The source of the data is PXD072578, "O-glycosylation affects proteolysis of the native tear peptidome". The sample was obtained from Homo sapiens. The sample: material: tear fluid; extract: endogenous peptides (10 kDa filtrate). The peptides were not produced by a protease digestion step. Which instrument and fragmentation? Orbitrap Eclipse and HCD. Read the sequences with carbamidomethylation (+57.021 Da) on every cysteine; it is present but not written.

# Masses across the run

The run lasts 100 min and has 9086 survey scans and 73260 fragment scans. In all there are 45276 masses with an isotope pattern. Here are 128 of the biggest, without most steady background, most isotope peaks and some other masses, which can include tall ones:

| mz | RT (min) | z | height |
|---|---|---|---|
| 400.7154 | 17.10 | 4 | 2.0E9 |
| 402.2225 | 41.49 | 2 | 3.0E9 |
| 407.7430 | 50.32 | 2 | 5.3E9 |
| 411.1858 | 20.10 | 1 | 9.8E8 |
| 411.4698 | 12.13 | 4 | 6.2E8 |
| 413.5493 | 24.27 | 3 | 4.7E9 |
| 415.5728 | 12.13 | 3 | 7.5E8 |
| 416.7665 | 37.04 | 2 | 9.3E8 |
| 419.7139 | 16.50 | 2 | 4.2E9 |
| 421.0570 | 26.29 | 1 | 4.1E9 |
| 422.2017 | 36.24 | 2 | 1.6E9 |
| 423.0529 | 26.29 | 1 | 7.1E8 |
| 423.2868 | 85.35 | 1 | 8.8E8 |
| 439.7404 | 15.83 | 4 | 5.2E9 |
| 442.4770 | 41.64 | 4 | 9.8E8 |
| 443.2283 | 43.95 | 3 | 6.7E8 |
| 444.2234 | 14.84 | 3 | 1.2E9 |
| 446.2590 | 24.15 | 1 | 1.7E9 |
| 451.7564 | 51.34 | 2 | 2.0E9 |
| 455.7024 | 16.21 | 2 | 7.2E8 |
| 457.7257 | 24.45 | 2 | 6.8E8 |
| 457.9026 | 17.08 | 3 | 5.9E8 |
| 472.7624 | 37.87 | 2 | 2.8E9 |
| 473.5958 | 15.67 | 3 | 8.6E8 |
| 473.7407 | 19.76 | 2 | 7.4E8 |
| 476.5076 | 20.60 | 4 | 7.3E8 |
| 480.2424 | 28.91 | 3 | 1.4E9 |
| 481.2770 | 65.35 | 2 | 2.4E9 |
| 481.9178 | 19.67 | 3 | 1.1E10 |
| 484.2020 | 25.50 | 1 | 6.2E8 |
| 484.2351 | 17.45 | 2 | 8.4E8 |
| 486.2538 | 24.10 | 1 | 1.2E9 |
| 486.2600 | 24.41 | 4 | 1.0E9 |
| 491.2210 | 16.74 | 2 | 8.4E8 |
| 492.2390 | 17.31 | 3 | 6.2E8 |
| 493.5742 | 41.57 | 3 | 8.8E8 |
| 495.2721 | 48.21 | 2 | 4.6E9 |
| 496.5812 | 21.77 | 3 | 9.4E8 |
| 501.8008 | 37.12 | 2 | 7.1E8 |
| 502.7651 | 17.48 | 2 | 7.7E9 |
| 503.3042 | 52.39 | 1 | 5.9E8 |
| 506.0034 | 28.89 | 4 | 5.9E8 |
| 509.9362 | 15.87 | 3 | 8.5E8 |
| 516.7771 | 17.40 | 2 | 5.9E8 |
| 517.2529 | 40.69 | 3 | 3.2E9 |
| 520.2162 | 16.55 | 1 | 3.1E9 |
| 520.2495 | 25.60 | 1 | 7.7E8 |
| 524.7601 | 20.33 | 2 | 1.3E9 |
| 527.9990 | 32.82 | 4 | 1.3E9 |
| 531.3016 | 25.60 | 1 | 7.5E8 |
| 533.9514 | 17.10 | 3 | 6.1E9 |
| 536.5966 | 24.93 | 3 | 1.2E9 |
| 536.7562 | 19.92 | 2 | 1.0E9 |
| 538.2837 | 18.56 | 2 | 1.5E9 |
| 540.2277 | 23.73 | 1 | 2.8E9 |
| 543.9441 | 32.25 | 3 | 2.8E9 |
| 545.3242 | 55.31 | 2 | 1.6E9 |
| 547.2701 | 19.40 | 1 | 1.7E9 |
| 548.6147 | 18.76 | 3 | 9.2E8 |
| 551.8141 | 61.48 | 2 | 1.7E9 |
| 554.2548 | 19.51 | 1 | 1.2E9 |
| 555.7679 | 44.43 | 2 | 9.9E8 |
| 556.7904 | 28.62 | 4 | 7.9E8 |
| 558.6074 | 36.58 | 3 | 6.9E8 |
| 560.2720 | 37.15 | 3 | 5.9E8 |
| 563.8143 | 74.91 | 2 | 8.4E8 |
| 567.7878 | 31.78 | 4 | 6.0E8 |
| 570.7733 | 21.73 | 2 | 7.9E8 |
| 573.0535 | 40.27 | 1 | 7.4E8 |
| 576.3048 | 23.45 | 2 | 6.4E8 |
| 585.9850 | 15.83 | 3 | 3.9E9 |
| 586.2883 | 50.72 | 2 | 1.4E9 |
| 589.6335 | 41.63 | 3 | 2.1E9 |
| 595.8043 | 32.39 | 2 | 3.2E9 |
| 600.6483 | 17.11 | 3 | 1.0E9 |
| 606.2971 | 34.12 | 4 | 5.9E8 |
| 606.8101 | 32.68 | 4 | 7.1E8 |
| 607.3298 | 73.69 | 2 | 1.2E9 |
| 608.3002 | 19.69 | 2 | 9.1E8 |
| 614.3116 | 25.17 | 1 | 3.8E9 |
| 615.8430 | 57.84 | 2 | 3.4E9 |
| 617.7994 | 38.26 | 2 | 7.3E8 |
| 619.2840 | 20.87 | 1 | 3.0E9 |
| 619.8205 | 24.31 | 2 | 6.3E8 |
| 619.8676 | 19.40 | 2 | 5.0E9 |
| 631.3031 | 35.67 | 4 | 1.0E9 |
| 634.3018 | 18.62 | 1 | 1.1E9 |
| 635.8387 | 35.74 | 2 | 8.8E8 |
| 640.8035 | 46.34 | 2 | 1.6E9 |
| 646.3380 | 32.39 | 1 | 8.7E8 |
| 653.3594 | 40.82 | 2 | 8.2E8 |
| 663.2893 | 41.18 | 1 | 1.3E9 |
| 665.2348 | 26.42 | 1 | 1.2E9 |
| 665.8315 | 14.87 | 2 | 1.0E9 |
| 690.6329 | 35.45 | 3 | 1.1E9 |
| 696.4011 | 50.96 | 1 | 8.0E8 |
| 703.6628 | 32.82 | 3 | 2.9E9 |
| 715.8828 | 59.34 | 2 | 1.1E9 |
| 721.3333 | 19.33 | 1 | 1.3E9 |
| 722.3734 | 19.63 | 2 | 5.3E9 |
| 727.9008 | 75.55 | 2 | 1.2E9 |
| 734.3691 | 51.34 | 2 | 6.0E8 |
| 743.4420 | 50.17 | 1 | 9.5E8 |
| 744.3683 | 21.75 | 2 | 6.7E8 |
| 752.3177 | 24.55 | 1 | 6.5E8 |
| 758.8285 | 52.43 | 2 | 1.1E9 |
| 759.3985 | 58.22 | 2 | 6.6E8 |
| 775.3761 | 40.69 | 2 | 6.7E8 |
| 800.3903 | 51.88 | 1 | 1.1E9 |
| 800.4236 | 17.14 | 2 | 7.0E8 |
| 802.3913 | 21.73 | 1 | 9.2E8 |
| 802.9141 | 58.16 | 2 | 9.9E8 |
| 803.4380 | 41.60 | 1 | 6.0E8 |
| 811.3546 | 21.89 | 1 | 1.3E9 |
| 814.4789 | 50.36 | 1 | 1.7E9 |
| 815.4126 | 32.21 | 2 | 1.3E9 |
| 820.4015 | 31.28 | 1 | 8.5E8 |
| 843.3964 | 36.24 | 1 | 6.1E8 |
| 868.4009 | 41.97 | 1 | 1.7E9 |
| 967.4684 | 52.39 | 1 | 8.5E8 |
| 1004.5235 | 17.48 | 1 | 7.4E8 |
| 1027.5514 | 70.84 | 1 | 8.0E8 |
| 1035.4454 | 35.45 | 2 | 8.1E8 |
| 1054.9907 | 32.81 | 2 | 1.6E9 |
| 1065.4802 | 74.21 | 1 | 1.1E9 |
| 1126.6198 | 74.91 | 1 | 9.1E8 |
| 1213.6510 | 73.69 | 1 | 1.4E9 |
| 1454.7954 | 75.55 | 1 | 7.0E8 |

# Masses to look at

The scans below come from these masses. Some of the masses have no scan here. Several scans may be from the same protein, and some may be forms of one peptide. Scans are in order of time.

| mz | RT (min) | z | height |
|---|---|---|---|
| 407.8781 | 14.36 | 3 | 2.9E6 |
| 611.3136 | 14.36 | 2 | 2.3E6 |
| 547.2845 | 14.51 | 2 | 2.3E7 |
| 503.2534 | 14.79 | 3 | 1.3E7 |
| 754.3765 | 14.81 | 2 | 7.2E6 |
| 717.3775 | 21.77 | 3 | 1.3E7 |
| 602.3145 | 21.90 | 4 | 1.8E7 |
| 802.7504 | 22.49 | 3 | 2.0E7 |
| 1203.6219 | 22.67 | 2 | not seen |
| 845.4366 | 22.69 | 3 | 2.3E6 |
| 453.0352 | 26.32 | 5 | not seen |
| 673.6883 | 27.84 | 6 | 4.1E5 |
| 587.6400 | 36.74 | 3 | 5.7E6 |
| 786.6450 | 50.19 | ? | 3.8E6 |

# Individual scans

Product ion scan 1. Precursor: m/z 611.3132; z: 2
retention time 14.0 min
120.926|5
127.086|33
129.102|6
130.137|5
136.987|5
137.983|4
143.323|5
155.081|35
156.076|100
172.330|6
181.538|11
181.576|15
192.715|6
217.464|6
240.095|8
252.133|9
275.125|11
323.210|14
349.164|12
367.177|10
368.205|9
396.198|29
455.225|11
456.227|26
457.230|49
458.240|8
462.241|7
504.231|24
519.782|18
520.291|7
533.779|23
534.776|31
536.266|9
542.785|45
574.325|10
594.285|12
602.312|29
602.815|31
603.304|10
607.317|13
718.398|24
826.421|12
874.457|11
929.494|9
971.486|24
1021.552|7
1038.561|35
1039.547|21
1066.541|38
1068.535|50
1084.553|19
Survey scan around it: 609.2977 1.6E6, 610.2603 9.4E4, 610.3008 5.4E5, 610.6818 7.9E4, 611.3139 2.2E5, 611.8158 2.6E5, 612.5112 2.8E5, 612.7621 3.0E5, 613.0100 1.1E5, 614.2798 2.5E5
Assigned peaks: y1 at 156.076; y5 at 504.231; y8 at 826.421; b2 at 240.095; b3 at 396.198; b6 at 718.398; b9 at 929.494; b10 at 1066.541; b10 2+ at 533.779; y2-H2O at 275.125; a3 at 368.205; a10 at 1038.561; prec-H2O 2+ at 602.312; prec-H2O 2+ 13C at 602.815
Top hit: [Gln->pyro-Glu]-QQRPPKPGGHH [99%]

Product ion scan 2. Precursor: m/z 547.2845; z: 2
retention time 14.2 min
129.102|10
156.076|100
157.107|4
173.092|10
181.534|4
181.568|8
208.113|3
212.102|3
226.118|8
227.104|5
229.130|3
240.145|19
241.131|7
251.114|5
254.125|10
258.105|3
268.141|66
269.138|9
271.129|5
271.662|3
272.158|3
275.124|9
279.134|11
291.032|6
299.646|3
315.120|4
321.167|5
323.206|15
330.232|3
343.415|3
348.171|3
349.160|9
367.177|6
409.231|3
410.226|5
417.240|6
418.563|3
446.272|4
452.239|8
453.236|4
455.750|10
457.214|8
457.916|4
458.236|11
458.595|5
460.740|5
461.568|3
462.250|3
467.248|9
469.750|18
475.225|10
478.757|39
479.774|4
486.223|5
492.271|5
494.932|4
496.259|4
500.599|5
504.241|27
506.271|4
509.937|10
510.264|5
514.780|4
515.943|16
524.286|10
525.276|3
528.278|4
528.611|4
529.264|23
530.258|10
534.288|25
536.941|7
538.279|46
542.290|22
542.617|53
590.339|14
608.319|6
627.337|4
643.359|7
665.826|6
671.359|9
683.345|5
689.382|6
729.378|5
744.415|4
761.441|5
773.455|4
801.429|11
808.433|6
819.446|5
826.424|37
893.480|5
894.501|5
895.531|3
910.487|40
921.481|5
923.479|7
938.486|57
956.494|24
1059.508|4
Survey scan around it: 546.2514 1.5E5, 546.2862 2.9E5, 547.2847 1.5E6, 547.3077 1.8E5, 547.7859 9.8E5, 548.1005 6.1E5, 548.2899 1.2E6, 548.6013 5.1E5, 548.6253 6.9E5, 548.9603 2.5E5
Compared with scan 1, the neutral mass is about 128.06 Da lighter. Recurring here: scan 1's y1, y5 and y8. Moved by the same mass, divided by the ion's charge: scan 1's b3 to 268.141 (b2 here), b6 to 590.339 (b5 here), b9 to 801.429 (b8 here), b10 to 938.486 (b9 here), b10 2+ to 469.750 (b9 2+ here).
Assigned peaks: y1 at 156.076; y5 at 504.241; y7 at 729.378; y8 at 826.424; b2 at 268.141; b4 at 462.250; b5 at 590.339; b7 at 744.415; b8 at 801.429; b9 at 938.486; b9 2+ at 469.750; y2-H2O at 275.124; b2-NH3 at 251.114; b3-NH3 at 348.171; b9-NH3 at 921.481; b9-H2O 2+ at 460.740; a2 at 240.145; prec-H2O 2+ at 538.279; int(PGG) at 212.102; int(PPK) at 323.206; int(PGGH) at 349.160
Top hit: [Gln->pyro-Glu]-QRPPKPGGHH [99%]

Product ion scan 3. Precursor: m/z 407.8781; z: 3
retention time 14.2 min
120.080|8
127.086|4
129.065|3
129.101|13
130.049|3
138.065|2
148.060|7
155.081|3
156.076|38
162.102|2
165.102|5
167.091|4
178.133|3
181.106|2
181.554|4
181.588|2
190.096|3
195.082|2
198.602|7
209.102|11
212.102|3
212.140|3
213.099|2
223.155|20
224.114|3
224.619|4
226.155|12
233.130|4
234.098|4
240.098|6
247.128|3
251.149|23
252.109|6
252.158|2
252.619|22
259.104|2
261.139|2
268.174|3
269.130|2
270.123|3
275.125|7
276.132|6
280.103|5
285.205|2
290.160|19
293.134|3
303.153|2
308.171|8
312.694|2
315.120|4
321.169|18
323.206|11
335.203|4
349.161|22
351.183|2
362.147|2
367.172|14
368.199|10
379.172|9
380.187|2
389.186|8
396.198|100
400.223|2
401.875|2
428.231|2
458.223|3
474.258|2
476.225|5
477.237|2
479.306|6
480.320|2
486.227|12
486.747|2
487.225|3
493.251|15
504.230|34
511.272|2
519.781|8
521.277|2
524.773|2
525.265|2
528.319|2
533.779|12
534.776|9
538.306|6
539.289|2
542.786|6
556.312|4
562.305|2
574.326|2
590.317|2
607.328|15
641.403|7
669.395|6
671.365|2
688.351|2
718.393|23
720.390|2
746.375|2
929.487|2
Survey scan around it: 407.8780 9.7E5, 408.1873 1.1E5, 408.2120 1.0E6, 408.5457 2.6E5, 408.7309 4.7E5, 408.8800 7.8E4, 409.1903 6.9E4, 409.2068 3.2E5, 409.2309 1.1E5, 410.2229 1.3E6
Same neutral mass as scan 1, in a different charge state and at about the same time. The peaks in common include that scan's b2, b3, b6, b9, b10 2+, y1 and y5.
Assigned peaks: y1 at 156.076; y2 at 293.134; y5 at 504.230; y5 2+ at 252.619; b2 at 240.098; b3 at 396.198; b3 2+ at 198.602; b4 at 493.251; b4 2+ at 247.128; b6 at 718.393; b9 at 929.487; b10 2+ at 533.779; y1-H2O at 138.065; y2-H2O at 275.125; b3-NH3 at 379.172; b4-NH3 at 476.225; b8-NH3 2+ at 428.231; b10-H2O 2+ at 524.773; b10-NH3 2+ at 525.265; a2 at 212.102; a3 at 368.199; prec-H2O 3+ at 401.875; int(PG-CO) at 127.086; int(PG) at 155.081; int(PK) at 226.155; int(GGH) at 252.109; int(PPK) at 323.206; int(PGGH) at 349.161; int(RPPK) at 479.306
Top hit: [Gln->pyro-Glu]-QQRPPKPGGHH [99%]

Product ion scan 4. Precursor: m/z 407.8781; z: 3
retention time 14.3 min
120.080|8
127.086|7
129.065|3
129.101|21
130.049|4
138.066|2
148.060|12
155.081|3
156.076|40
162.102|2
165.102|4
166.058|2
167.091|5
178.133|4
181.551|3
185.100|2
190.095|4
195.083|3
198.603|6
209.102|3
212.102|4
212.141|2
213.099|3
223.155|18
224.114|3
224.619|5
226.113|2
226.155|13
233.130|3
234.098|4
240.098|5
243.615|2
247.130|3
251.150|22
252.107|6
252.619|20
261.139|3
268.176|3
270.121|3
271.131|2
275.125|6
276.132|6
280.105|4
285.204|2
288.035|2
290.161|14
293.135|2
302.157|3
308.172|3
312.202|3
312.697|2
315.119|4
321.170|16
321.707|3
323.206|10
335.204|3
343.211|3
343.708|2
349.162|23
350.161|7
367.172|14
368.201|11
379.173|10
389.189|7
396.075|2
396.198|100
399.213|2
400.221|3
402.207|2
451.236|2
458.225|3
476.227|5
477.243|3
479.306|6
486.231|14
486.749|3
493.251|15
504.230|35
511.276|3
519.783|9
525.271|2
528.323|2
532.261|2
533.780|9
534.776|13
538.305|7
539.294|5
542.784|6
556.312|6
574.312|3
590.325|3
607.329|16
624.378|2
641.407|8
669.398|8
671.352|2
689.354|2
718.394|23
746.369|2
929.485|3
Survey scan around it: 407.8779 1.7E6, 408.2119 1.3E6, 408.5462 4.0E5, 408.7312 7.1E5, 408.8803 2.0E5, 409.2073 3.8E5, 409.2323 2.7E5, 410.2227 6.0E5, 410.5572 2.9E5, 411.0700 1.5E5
The same precursor as scan 3 and at about the same time. The peaks in common include scan 3's b4 2+, b6, b9, b10 2+, y1, y2, y5 and y5 2+.
Assigned peaks: y1 at 156.076; y2 at 293.135; y5 at 504.230; y5 2+ at 252.619; b2 at 240.098; b3 at 396.198; b3 2+ at 198.603; b4 at 493.251; b4 2+ at 247.130; b6 at 718.394; b9 at 929.485; b10 2+ at 533.780; y1-H2O at 138.066; y2-H2O at 275.125; b3-NH3 at 379.173; b4-NH3 at 476.227; b10-NH3 2+ at 525.271; a2 at 212.102; a3 at 368.201; prec-NH3 3+ at 402.207; int(PG-CO) at 127.086; int(PG) at 155.081; int(PK) at 226.155; int(GGH) at 252.107; int(PPK) at 323.206; int(PGGH) at 349.162; int(RPPK) at 479.306; int(PKPGGH) at 574.312
Top hit: [Gln->pyro-Glu]-QQRPPKPGGHH [99%]

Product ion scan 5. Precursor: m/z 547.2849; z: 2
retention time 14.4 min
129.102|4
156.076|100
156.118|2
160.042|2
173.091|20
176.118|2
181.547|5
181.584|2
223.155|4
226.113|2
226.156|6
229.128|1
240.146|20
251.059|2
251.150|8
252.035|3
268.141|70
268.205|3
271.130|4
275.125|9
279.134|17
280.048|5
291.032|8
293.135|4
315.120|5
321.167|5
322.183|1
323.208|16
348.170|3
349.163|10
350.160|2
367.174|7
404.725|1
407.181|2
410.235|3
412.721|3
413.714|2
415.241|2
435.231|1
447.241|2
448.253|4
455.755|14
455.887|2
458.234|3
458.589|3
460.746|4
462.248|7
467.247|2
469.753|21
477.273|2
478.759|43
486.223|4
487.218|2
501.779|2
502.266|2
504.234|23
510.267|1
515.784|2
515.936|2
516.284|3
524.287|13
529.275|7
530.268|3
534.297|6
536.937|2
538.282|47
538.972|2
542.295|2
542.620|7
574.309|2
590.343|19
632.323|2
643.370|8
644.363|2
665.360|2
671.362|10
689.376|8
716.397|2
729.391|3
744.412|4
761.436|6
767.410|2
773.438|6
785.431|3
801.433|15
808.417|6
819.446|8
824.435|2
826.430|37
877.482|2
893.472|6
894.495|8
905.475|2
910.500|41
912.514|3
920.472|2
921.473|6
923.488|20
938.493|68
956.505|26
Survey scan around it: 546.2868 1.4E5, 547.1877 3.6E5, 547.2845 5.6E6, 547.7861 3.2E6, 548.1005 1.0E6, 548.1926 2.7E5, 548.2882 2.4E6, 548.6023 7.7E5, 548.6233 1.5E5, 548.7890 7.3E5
The same precursor as scan 2 and at about the same time. Recurring here: that scan's b7, b8, b9, b9 2+, y1, y5, y7 and y8.
Assigned peaks: y1 at 156.076; y2 at 293.135; y3 at 350.160; y4 at 407.181; y5 at 504.234; y6 at 632.323; y7 at 729.391; y8 at 826.430; y8 2+ at 413.714; b2 at 268.141; b4 at 462.248; b5 at 590.343; b7 at 744.412; b8 at 801.433; b9 at 938.493; b9 2+ at 469.753; y2-H2O at 275.125; b3-NH3 at 348.170; b9-H2O at 920.472; b9-NH3 at 921.473; b9-H2O 2+ at 460.746; a2 at 240.146; a8 at 773.438; a9 at 910.500; prec-H2O 2+ at 538.282; int(PK) at 226.156; int(PPK) at 323.208; int(PGGH) at 349.163; int(PKPGGH) at 574.309
Top hit: [Gln->pyro-Glu]-QRPPKPGGHH [99%]

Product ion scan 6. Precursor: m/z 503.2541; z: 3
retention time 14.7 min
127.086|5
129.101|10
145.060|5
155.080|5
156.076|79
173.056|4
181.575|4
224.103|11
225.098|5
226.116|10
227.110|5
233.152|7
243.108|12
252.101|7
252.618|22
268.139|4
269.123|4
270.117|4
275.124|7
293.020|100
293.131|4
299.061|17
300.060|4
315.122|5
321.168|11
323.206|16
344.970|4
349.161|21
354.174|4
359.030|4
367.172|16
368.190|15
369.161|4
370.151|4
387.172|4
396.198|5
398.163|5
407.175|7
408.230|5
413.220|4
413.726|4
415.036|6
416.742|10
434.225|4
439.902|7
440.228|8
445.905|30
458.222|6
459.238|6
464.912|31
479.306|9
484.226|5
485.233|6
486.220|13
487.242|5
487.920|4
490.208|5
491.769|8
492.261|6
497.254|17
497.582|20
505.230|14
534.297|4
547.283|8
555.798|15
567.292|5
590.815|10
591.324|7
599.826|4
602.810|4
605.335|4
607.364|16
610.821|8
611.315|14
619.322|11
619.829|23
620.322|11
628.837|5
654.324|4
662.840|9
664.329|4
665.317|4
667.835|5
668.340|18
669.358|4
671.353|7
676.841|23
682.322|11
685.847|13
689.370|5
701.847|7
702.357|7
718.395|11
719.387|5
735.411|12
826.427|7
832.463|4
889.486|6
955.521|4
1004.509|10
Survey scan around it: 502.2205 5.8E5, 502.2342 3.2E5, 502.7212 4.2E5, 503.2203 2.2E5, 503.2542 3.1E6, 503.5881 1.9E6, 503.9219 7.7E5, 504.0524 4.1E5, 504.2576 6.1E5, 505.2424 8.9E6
Compared with scan 3, the neutral mass is about 286.13 Da heavier. The peaks in common include scan 3's y1, y2 and y5 2+. Shifted by that mass, divided by the ion's charge: scan 3's b3 to 682.322 (b6 here), b6 to 1004.509 (b9 here), b10 2+ to 676.841 (b13 2+ here).
Assigned peaks: y1 at 156.076; y2 at 293.131; y4 at 407.175; y5 2+ at 252.618; y8 at 826.427; y9 2+ at 491.769; y10 2+ at 555.798; y11 2+ at 619.829; y12 3+ at 445.905; y13 3+ at 464.912; b2 at 173.056; b4 at 398.163; b6 at 682.322; b9 at 1004.509; b13 2+ at 676.841; y2-H2O at 275.124; y10-NH3 2+ at 547.283; y11-NH3 2+ at 611.315; b3-H2O at 252.101; b13-H2O 2+ at 667.835; b13-NH3 2+ at 668.340; a2 at 145.060; a6 at 654.324; prec-H2O 3+ at 497.254; prec-NH3 3+ at 497.582; int(PPK) at 323.206; int(PGGH) at 349.161; int(PQQ) at 354.174; int(QQR) at 413.220; int(RPPK) at 479.306; int(PPKPGG) at 534.297
Top hit: DGPQQRPPKPGGHH [99%]

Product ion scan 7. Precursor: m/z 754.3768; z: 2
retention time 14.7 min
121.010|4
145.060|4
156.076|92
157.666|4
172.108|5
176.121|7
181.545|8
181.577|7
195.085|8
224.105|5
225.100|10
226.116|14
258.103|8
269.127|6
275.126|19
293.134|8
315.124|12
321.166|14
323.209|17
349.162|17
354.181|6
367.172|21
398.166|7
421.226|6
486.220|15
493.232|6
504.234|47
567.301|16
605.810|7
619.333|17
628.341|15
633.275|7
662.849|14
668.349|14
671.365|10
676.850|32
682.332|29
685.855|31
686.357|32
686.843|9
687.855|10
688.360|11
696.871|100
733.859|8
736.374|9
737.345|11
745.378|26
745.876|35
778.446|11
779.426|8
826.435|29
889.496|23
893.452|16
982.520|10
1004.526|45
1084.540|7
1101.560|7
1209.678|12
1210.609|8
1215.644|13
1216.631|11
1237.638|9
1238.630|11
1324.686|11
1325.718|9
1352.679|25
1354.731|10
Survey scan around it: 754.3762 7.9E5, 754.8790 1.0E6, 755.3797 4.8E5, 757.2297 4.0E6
Same neutral mass as scan 6, at another charge and at about the same time. The peaks in common include that scan's b4, b6, b9, b13 2+, y1, y2 and y8.
Assigned peaks: y1 at 156.076; y2 at 293.134; y5 at 504.234; y8 at 826.435; y9 at 982.520; y11 at 1238.630; y12 2+ at 668.349; y13 2+ at 696.871; b4 at 398.166; b6 at 682.332; b9 at 1004.526; b10 at 1101.560; b12 at 1215.644; b13 at 1352.679; b13 2+ at 676.850; y2-H2O at 275.126; y13-NH3 2+ at 688.360; b10-NH3 at 1084.540; a2 at 145.060; a13 at 1324.686; prec-H2O 2+ at 745.378; prec-NH3 2+ at 745.876; int(PQ) at 226.116; int(PPK) at 323.209; int(PGGH) at 349.162
Top hit: DGPQQRPPKPGGHH [99%]

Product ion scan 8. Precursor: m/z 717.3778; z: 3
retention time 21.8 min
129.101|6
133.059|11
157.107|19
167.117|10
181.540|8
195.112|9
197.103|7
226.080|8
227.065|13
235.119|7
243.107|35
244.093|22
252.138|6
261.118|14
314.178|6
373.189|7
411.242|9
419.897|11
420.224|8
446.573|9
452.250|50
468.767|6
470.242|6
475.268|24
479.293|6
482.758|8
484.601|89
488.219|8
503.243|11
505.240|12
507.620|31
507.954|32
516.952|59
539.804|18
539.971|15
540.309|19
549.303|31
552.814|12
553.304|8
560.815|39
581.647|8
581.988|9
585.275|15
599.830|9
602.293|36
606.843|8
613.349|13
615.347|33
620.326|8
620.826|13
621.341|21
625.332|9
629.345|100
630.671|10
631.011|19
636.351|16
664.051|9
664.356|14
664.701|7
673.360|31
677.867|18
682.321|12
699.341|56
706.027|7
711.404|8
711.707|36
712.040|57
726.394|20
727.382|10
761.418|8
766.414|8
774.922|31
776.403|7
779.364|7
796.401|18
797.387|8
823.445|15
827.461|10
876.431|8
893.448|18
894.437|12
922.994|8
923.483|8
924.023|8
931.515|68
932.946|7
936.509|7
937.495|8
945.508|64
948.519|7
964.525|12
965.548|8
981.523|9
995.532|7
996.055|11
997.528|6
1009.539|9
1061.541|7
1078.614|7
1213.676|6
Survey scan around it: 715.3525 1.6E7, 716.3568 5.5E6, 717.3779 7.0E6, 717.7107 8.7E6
Assigned peaks: y1 at 133.059; y2 at 261.118; y4 at 505.240; y5 at 602.293; y6 at 699.341; y7 at 796.401; y8 at 893.448; y18 2+ at 997.528; b8 at 827.461; b9 at 964.525; b9 2+ at 482.758; b10 2+ at 560.815; b11 2+ at 629.345; b12 2+ at 677.867; b13 2+ at 726.394; b14 2+ at 774.922; b15 2+ at 823.445; b17 2+ at 945.508; b18 2+ at 1009.539; y2-H2O at 243.107; y2-NH3 at 244.093; y4-NH3 at 488.219; y5-NH3 at 585.275; y6-NH3 at 682.321; y7-NH3 at 779.364; y8-NH3 at 876.431; b11-NH3 2+ at 620.826; b14-NH3 2+ at 766.414; b17-H2O 2+ at 936.509; prec-NH3 3+ at 711.707; int(PFQ) at 373.189; int(PPFQ) at 470.242; prec-NH3 3+ 13C at 712.040
Top hit: RPPKPGGHHRHPPPPPFQN [99%]

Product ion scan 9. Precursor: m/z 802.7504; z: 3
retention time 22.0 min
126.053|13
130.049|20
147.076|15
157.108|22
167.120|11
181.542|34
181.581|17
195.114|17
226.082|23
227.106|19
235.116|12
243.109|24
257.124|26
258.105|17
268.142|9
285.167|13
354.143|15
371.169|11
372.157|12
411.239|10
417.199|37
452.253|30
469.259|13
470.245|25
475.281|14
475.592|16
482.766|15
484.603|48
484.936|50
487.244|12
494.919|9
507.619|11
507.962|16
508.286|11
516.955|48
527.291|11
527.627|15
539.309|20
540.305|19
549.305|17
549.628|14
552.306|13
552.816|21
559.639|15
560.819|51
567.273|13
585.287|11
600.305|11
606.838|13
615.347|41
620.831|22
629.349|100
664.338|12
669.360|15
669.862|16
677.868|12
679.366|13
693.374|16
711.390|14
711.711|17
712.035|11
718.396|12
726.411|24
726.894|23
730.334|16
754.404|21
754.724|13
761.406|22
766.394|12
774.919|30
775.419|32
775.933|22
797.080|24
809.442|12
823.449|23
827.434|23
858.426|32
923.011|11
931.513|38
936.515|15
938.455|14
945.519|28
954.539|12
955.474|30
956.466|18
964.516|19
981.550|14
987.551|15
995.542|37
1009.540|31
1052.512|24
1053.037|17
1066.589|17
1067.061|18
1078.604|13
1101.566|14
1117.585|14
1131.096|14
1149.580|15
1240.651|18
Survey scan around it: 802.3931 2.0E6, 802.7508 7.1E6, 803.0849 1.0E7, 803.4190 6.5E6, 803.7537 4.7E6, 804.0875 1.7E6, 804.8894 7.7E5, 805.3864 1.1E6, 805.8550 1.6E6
Against scan 8, this peptide measures about 256.12 Da heavier. The peaks in common include scan 8's b10 2+, b11 2+, b12 2+, b13 2+, b14 2+, b15 2+, b17 2+ and b18 2+. Shifted by that mass: that scan's y5 to 858.426 (y7 here), y6 to 955.474 (y8 here), y7 to 1052.512 (y9 here), y8 to 1149.580 (y10 here).
Assigned peaks: y1 at 147.076; y7 at 858.426; y8 at 955.474; y9 at 1052.512; y10 at 1149.580; b9 at 964.516; b9 2+ at 482.766; b10 2+ at 560.819; b11 2+ at 629.349; b12 2+ at 677.868; b13 2+ at 726.411; b14 2+ at 774.919; b15 2+ at 823.449; b17 2+ at 945.519; b18 2+ at 1009.540; y1-NH3 at 130.049; y2-H2O at 257.124; y2-NH3 at 258.105; y3-H2O at 371.169; y3-NH3 at 372.157; y8-NH3 at 938.455; b8-H2O at 809.442; b10-NH3 2+ at 552.306; b11-NH3 at 1240.651; b11-NH3 2+ at 620.831; b12-NH3 2+ at 669.360; b17-H2O 2+ at 936.515; prec-NH3 3+ at 797.080; b12-NH3 2+ 13C at 669.862; b14 2+ 13C at 775.419
Top hit: RPPKPGGHHRHPPPPPFQNQQ [99%]

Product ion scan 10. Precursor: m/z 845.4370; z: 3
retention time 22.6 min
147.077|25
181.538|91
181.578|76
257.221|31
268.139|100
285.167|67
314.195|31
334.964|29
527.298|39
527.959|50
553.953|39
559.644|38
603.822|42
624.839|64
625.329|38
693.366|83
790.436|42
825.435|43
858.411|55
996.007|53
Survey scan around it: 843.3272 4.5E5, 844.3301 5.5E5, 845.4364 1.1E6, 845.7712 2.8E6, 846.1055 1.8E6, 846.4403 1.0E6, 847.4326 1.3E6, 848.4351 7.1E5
Compared with scan 9, the neutral mass is about 128.06 Da heavier. The peaks in common include scan 9's y1 and y7. Moved by the same mass, divided by the ion's charge: that scan's b10 2+ to 624.839 (b11 2+ here), b11 2+ to 693.366 (b12 2+ here), b13 2+ to 790.436 (b14 2+ here).
Assigned peaks: y1 at 147.077; y7 at 858.411; b2 at 285.167; b11 2+ at 624.839; b12 2+ at 693.366; b14 2+ at 790.436; b2-NH3 at 268.139
Top hit: QRPPKPGGHHRHPPPPPFQNQQ [90%]

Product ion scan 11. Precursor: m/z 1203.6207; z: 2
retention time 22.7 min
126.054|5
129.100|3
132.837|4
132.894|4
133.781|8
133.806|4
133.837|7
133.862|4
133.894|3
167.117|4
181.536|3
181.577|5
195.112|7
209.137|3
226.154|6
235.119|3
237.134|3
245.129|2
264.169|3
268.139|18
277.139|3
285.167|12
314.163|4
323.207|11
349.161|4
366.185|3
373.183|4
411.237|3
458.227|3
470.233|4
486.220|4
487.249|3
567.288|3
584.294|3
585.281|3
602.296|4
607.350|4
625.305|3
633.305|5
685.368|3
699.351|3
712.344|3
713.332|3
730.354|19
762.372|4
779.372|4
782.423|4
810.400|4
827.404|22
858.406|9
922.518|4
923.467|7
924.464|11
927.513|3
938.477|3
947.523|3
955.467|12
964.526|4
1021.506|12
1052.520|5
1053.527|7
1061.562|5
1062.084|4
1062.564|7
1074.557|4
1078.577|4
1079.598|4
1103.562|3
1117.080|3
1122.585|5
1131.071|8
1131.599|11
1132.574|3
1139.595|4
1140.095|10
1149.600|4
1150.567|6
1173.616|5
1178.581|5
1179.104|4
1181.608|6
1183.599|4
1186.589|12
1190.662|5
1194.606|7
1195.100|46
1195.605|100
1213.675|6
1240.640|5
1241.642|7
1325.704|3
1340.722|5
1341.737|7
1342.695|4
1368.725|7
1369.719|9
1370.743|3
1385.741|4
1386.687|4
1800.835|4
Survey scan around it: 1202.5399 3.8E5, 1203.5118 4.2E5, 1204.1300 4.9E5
Assigned peaks: y5 at 633.305; y6 at 730.354; y7 at 827.404; y8 at 924.464; y9 at 1021.506; y19 2+ at 1061.562; y20 2+ at 1139.595; b2 at 285.167; b12 at 1385.741; y6-NH3 at 713.332; y20-NH3 2+ at 1131.071; b2-NH3 at 268.139; b10-H2O at 1074.557; b12-NH3 at 1368.725; prec-H2O 2+ at 1194.606; prec-NH3 2+ at 1195.100; int(PPK) at 323.207; int(PGGH) at 349.161; int(PGGHH) at 486.220; y20 2+ 13C at 1140.095; prec-NH3 2+ 13C at 1195.605; b12-NH3 13C at 1369.719
Top hit: QRPPKPGGHHRHPPPPPFQNQ [90%]

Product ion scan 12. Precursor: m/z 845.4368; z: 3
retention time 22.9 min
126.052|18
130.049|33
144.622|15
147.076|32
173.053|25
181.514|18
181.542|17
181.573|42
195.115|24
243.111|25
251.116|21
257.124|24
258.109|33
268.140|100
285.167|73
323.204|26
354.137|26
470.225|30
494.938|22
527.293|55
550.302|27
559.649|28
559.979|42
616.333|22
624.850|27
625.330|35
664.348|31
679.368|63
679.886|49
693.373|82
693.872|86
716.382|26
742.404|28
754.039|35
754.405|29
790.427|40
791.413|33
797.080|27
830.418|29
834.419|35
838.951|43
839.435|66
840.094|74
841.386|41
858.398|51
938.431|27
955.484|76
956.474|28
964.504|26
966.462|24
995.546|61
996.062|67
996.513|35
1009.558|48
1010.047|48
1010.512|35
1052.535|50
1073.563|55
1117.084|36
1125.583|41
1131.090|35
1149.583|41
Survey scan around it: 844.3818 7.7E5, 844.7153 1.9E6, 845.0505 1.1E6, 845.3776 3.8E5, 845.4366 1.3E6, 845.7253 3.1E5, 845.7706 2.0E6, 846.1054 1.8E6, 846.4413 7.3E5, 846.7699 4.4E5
Same precursor as scan 10 and at about the same time. The peaks in common include scan 10's b2, b11 2+, b12 2+, b14 2+, y1 and y7.
Assigned peaks: y1 at 147.076; y7 at 858.398; y9 at 1052.535; y10 at 1149.583; y20 2+ at 1125.583; b2 at 285.167; b11 2+ at 624.850; b12 2+ at 693.373; b14 2+ at 790.427; b15 2+ at 838.951; b18 2+ at 1009.558; b19 2+ at 1073.563; y1-NH3 at 130.049; y2-H2O at 257.124; y2-NH3 at 258.109; y7-NH3 at 841.386; y8-NH3 at 938.431; y20-NH3 2+ at 1117.084; b2-NH3 at 268.140; b11-NH3 2+ at 616.333; prec-H2O 3+ at 839.435; int(PPPPFQ) at 664.348; b12 2+ 13C at 693.872
Top hit: QRPPKPGGHHRHPPPPPFQNQQ [90%]

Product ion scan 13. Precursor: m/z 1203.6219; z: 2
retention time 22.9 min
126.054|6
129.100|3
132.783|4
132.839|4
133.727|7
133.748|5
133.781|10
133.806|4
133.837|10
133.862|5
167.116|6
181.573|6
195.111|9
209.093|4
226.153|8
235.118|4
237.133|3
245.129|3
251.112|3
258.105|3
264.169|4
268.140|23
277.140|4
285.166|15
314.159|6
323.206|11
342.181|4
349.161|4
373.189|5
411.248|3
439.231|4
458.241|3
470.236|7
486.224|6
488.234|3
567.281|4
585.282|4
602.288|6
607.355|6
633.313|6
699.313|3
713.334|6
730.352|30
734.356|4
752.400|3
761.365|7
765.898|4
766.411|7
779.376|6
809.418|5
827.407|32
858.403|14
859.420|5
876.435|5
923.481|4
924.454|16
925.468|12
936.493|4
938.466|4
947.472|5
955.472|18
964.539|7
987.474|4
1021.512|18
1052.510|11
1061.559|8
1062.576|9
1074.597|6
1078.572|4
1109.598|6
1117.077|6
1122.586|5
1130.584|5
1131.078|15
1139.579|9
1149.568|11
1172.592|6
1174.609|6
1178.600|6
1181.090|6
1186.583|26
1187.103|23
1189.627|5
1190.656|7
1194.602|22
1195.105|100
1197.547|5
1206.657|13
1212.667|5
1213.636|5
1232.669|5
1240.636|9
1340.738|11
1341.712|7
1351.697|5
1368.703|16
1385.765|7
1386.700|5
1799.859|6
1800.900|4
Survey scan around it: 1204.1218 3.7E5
Same precursor as scan 11 and at about the same time. The peaks in common include scan 11's b2, b12, y6, y7, y8, y9, y19 2+ and y20 2+.
Assigned peaks: y6 at 730.352; y7 at 827.407; y8 at 924.454; y9 at 1021.512; y16 at 1799.859; y19 2+ at 1061.559; y20 2+ at 1139.579; b2 at 285.166; b12 at 1385.765; b20 2+ at 1130.584; y6-NH3 at 713.334; y20-NH3 2+ at 1131.078; b2-NH3 at 268.140; b12-NH3 at 1368.703; prec-H2O 2+ at 1194.602; prec-NH3 2+ at 1195.105; int(PPK) at 323.206; int(PPF) at 342.181; int(PGGH) at 349.161; int(PFQ) at 373.189; int(PPPF) at 439.231; int(PPFQ) at 470.236; int(PGGHH) at 486.224
Top hit: QRPPKPGGHHRHPPPPPFQNQ [90%]

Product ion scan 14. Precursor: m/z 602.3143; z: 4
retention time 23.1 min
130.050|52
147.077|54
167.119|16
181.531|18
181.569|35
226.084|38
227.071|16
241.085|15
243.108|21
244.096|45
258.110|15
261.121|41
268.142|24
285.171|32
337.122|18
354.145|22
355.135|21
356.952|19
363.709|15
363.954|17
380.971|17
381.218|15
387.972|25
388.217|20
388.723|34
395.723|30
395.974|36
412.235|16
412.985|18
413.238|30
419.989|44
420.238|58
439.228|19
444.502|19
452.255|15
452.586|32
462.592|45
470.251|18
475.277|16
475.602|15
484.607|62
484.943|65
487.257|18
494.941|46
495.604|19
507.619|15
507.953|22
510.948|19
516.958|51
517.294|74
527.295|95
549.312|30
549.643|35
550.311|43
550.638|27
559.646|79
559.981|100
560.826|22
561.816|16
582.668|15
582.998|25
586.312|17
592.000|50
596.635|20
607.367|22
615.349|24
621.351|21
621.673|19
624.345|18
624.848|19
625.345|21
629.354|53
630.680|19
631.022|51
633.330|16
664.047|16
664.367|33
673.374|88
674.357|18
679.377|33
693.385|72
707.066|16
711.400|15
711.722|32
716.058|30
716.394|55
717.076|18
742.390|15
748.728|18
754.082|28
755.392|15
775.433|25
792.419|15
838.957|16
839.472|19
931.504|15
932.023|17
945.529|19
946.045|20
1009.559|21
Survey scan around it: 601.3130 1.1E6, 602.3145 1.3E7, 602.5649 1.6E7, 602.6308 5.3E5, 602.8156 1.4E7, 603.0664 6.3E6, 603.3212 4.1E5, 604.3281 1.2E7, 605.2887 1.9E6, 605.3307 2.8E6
Relative to scan 12, this peptide measures about 128.06 Da lighter. The peaks in common include that scan's b2, b11 2+, b12 2+, b15 2+, b18 2+ and y1.
Assigned peaks: y1 at 147.077; y2 at 261.121; b2 at 285.171; b5 at 607.367; b7 2+ at 381.218; b11 2+ at 624.848; b12 2+ at 693.385; b12 3+ at 462.592; b13 3+ at 494.941; b14 3+ at 527.295; b15 2+ at 838.957; b15 3+ at 559.646; b16 3+ at 592.000; b17 3+ at 624.345; b18 2+ at 1009.559; b18 3+ at 673.374; b19 3+ at 716.058; b20 3+ at 754.082; y1-NH3 at 130.050; y2-NH3 at 244.096; b2-NH3 at 268.142; b15 3+ 13C at 559.981; b11 2+ 13C at 625.345; b19 3+ 13C at 716.394
Top hit: QRPPKPGGHHRHPPPPPFQNQ [99%]

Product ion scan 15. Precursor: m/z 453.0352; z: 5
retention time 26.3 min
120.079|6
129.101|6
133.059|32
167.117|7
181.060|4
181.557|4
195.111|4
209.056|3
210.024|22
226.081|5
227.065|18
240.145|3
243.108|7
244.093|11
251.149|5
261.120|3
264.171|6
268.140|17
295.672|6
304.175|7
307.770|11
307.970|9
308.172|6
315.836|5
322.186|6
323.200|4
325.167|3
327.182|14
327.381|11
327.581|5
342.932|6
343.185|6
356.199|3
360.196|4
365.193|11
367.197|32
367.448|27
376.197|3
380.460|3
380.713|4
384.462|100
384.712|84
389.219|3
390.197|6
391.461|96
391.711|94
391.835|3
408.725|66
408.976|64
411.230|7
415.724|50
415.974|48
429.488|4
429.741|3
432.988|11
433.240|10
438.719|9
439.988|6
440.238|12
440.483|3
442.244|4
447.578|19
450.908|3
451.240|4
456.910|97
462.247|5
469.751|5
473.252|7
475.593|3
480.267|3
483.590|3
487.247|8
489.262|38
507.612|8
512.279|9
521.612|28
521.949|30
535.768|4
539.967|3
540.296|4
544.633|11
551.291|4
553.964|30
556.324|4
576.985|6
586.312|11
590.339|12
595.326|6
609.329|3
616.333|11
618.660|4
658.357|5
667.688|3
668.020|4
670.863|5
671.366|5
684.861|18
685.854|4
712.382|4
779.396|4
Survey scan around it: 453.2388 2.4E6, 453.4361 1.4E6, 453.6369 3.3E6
Relative to scan 5, the neutral mass is about 1167.58 Da heavier. The peaks in common include that scan's b2, b4, b5 and b9 2+.
Assigned peaks: y1 at 133.059; y2 at 261.120; b2 at 268.140; b3 at 365.193; b4 at 462.247; b5 at 590.339; b5 2+ at 295.672; b9 2+ at 469.751; b11 2+ at 616.333; b11 3+ at 411.230; b12 2+ at 684.861; b12 3+ at 456.910; b13 3+ at 489.262; b14 3+ at 521.612; b15 3+ at 553.964; b16 3+ at 586.312; b17 3+ at 618.660; b18 3+ at 667.688; y2-H2O at 243.108; y2-NH3 at 244.093; a2 at 240.145; int(PPPP) at 389.219; F immonium at 120.079; b14 3+ 13C at 521.949; b18 3+ 13C at 668.020
Top hit: [Gln->pyro-Glu]-QRPPKPGGHHRHPPPPPFQN [99%]

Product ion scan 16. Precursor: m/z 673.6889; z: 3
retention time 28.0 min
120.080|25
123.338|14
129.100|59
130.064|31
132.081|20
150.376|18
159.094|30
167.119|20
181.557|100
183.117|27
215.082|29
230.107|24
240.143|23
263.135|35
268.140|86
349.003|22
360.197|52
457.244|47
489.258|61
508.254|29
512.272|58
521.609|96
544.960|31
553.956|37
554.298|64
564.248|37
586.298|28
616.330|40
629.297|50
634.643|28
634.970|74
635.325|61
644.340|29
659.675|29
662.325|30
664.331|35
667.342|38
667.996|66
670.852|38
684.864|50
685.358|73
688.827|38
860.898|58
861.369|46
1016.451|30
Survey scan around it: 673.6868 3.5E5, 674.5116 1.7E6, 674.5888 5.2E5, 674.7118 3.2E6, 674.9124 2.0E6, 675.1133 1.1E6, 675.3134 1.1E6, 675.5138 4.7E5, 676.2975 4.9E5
Against scan 15, the neutral mass is about 242.09 Da lighter. Shared peaks include that scan's b2, b11 2+ and b12 2+.
Assigned peaks: y2 at 263.135; y3 at 360.197; y4 at 457.244; y5 at 554.298; b2 at 268.140; b11 2+ at 616.330; b12 2+ at 684.864; a2 at 240.143; F immonium at 120.080
Top hit: [Gln->pyro-Glu]-QRPPKPGGHHRHPPPPPF [90%]

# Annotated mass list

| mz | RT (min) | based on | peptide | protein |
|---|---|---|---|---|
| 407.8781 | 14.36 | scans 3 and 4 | [Gln->pyro-Glu]-QQRPPKPGGHH | PRR4 |
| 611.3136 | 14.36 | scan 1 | [Gln->pyro-Glu]-QQRPPKPGGHH | PRR4 |
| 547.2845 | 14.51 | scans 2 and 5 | [Gln->pyro-Glu]-QRPPKPGGHH | PRR4 |
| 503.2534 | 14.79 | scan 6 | DGPQQRPPKPGGHH | PRR4 |
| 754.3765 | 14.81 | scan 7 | DGPQQRPPKPGGHH | PRR4 |
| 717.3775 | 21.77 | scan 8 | RPPKPGGHHRHPPPPPFQN | PRR4 |
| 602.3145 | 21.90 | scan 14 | QRPPKPGGHHRHPPPPPFQNQ | PRR4 |
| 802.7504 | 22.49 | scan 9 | RPPKPGGHHRHPPPPPFQNQQ | PRR4 |
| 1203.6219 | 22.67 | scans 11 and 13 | QRPPKPGGHHRHPPPPPFQNQ | PRR4 |
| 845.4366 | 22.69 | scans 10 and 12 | QRPPKPGGHHRHPPPPPFQNQQ | PRR4 |
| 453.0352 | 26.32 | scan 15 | [Gln->pyro-Glu]-QRPPKPGGHHRHPPPPPFQN | PRR4 |
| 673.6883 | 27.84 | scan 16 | [Gln->pyro-Glu]-QRPPKPGGHHRHPPPPPF | PRR4 |
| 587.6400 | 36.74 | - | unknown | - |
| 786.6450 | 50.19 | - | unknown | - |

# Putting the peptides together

- Scans 1, 2, 3, 4, 5, 6, 7, 8, 9, 10, 11, 12, 13, 14, 15 and 16: 9 peptides of Proline-rich protein 4 (PRR4, Q16378). These scans cover residues 67-92 of its 134 residues.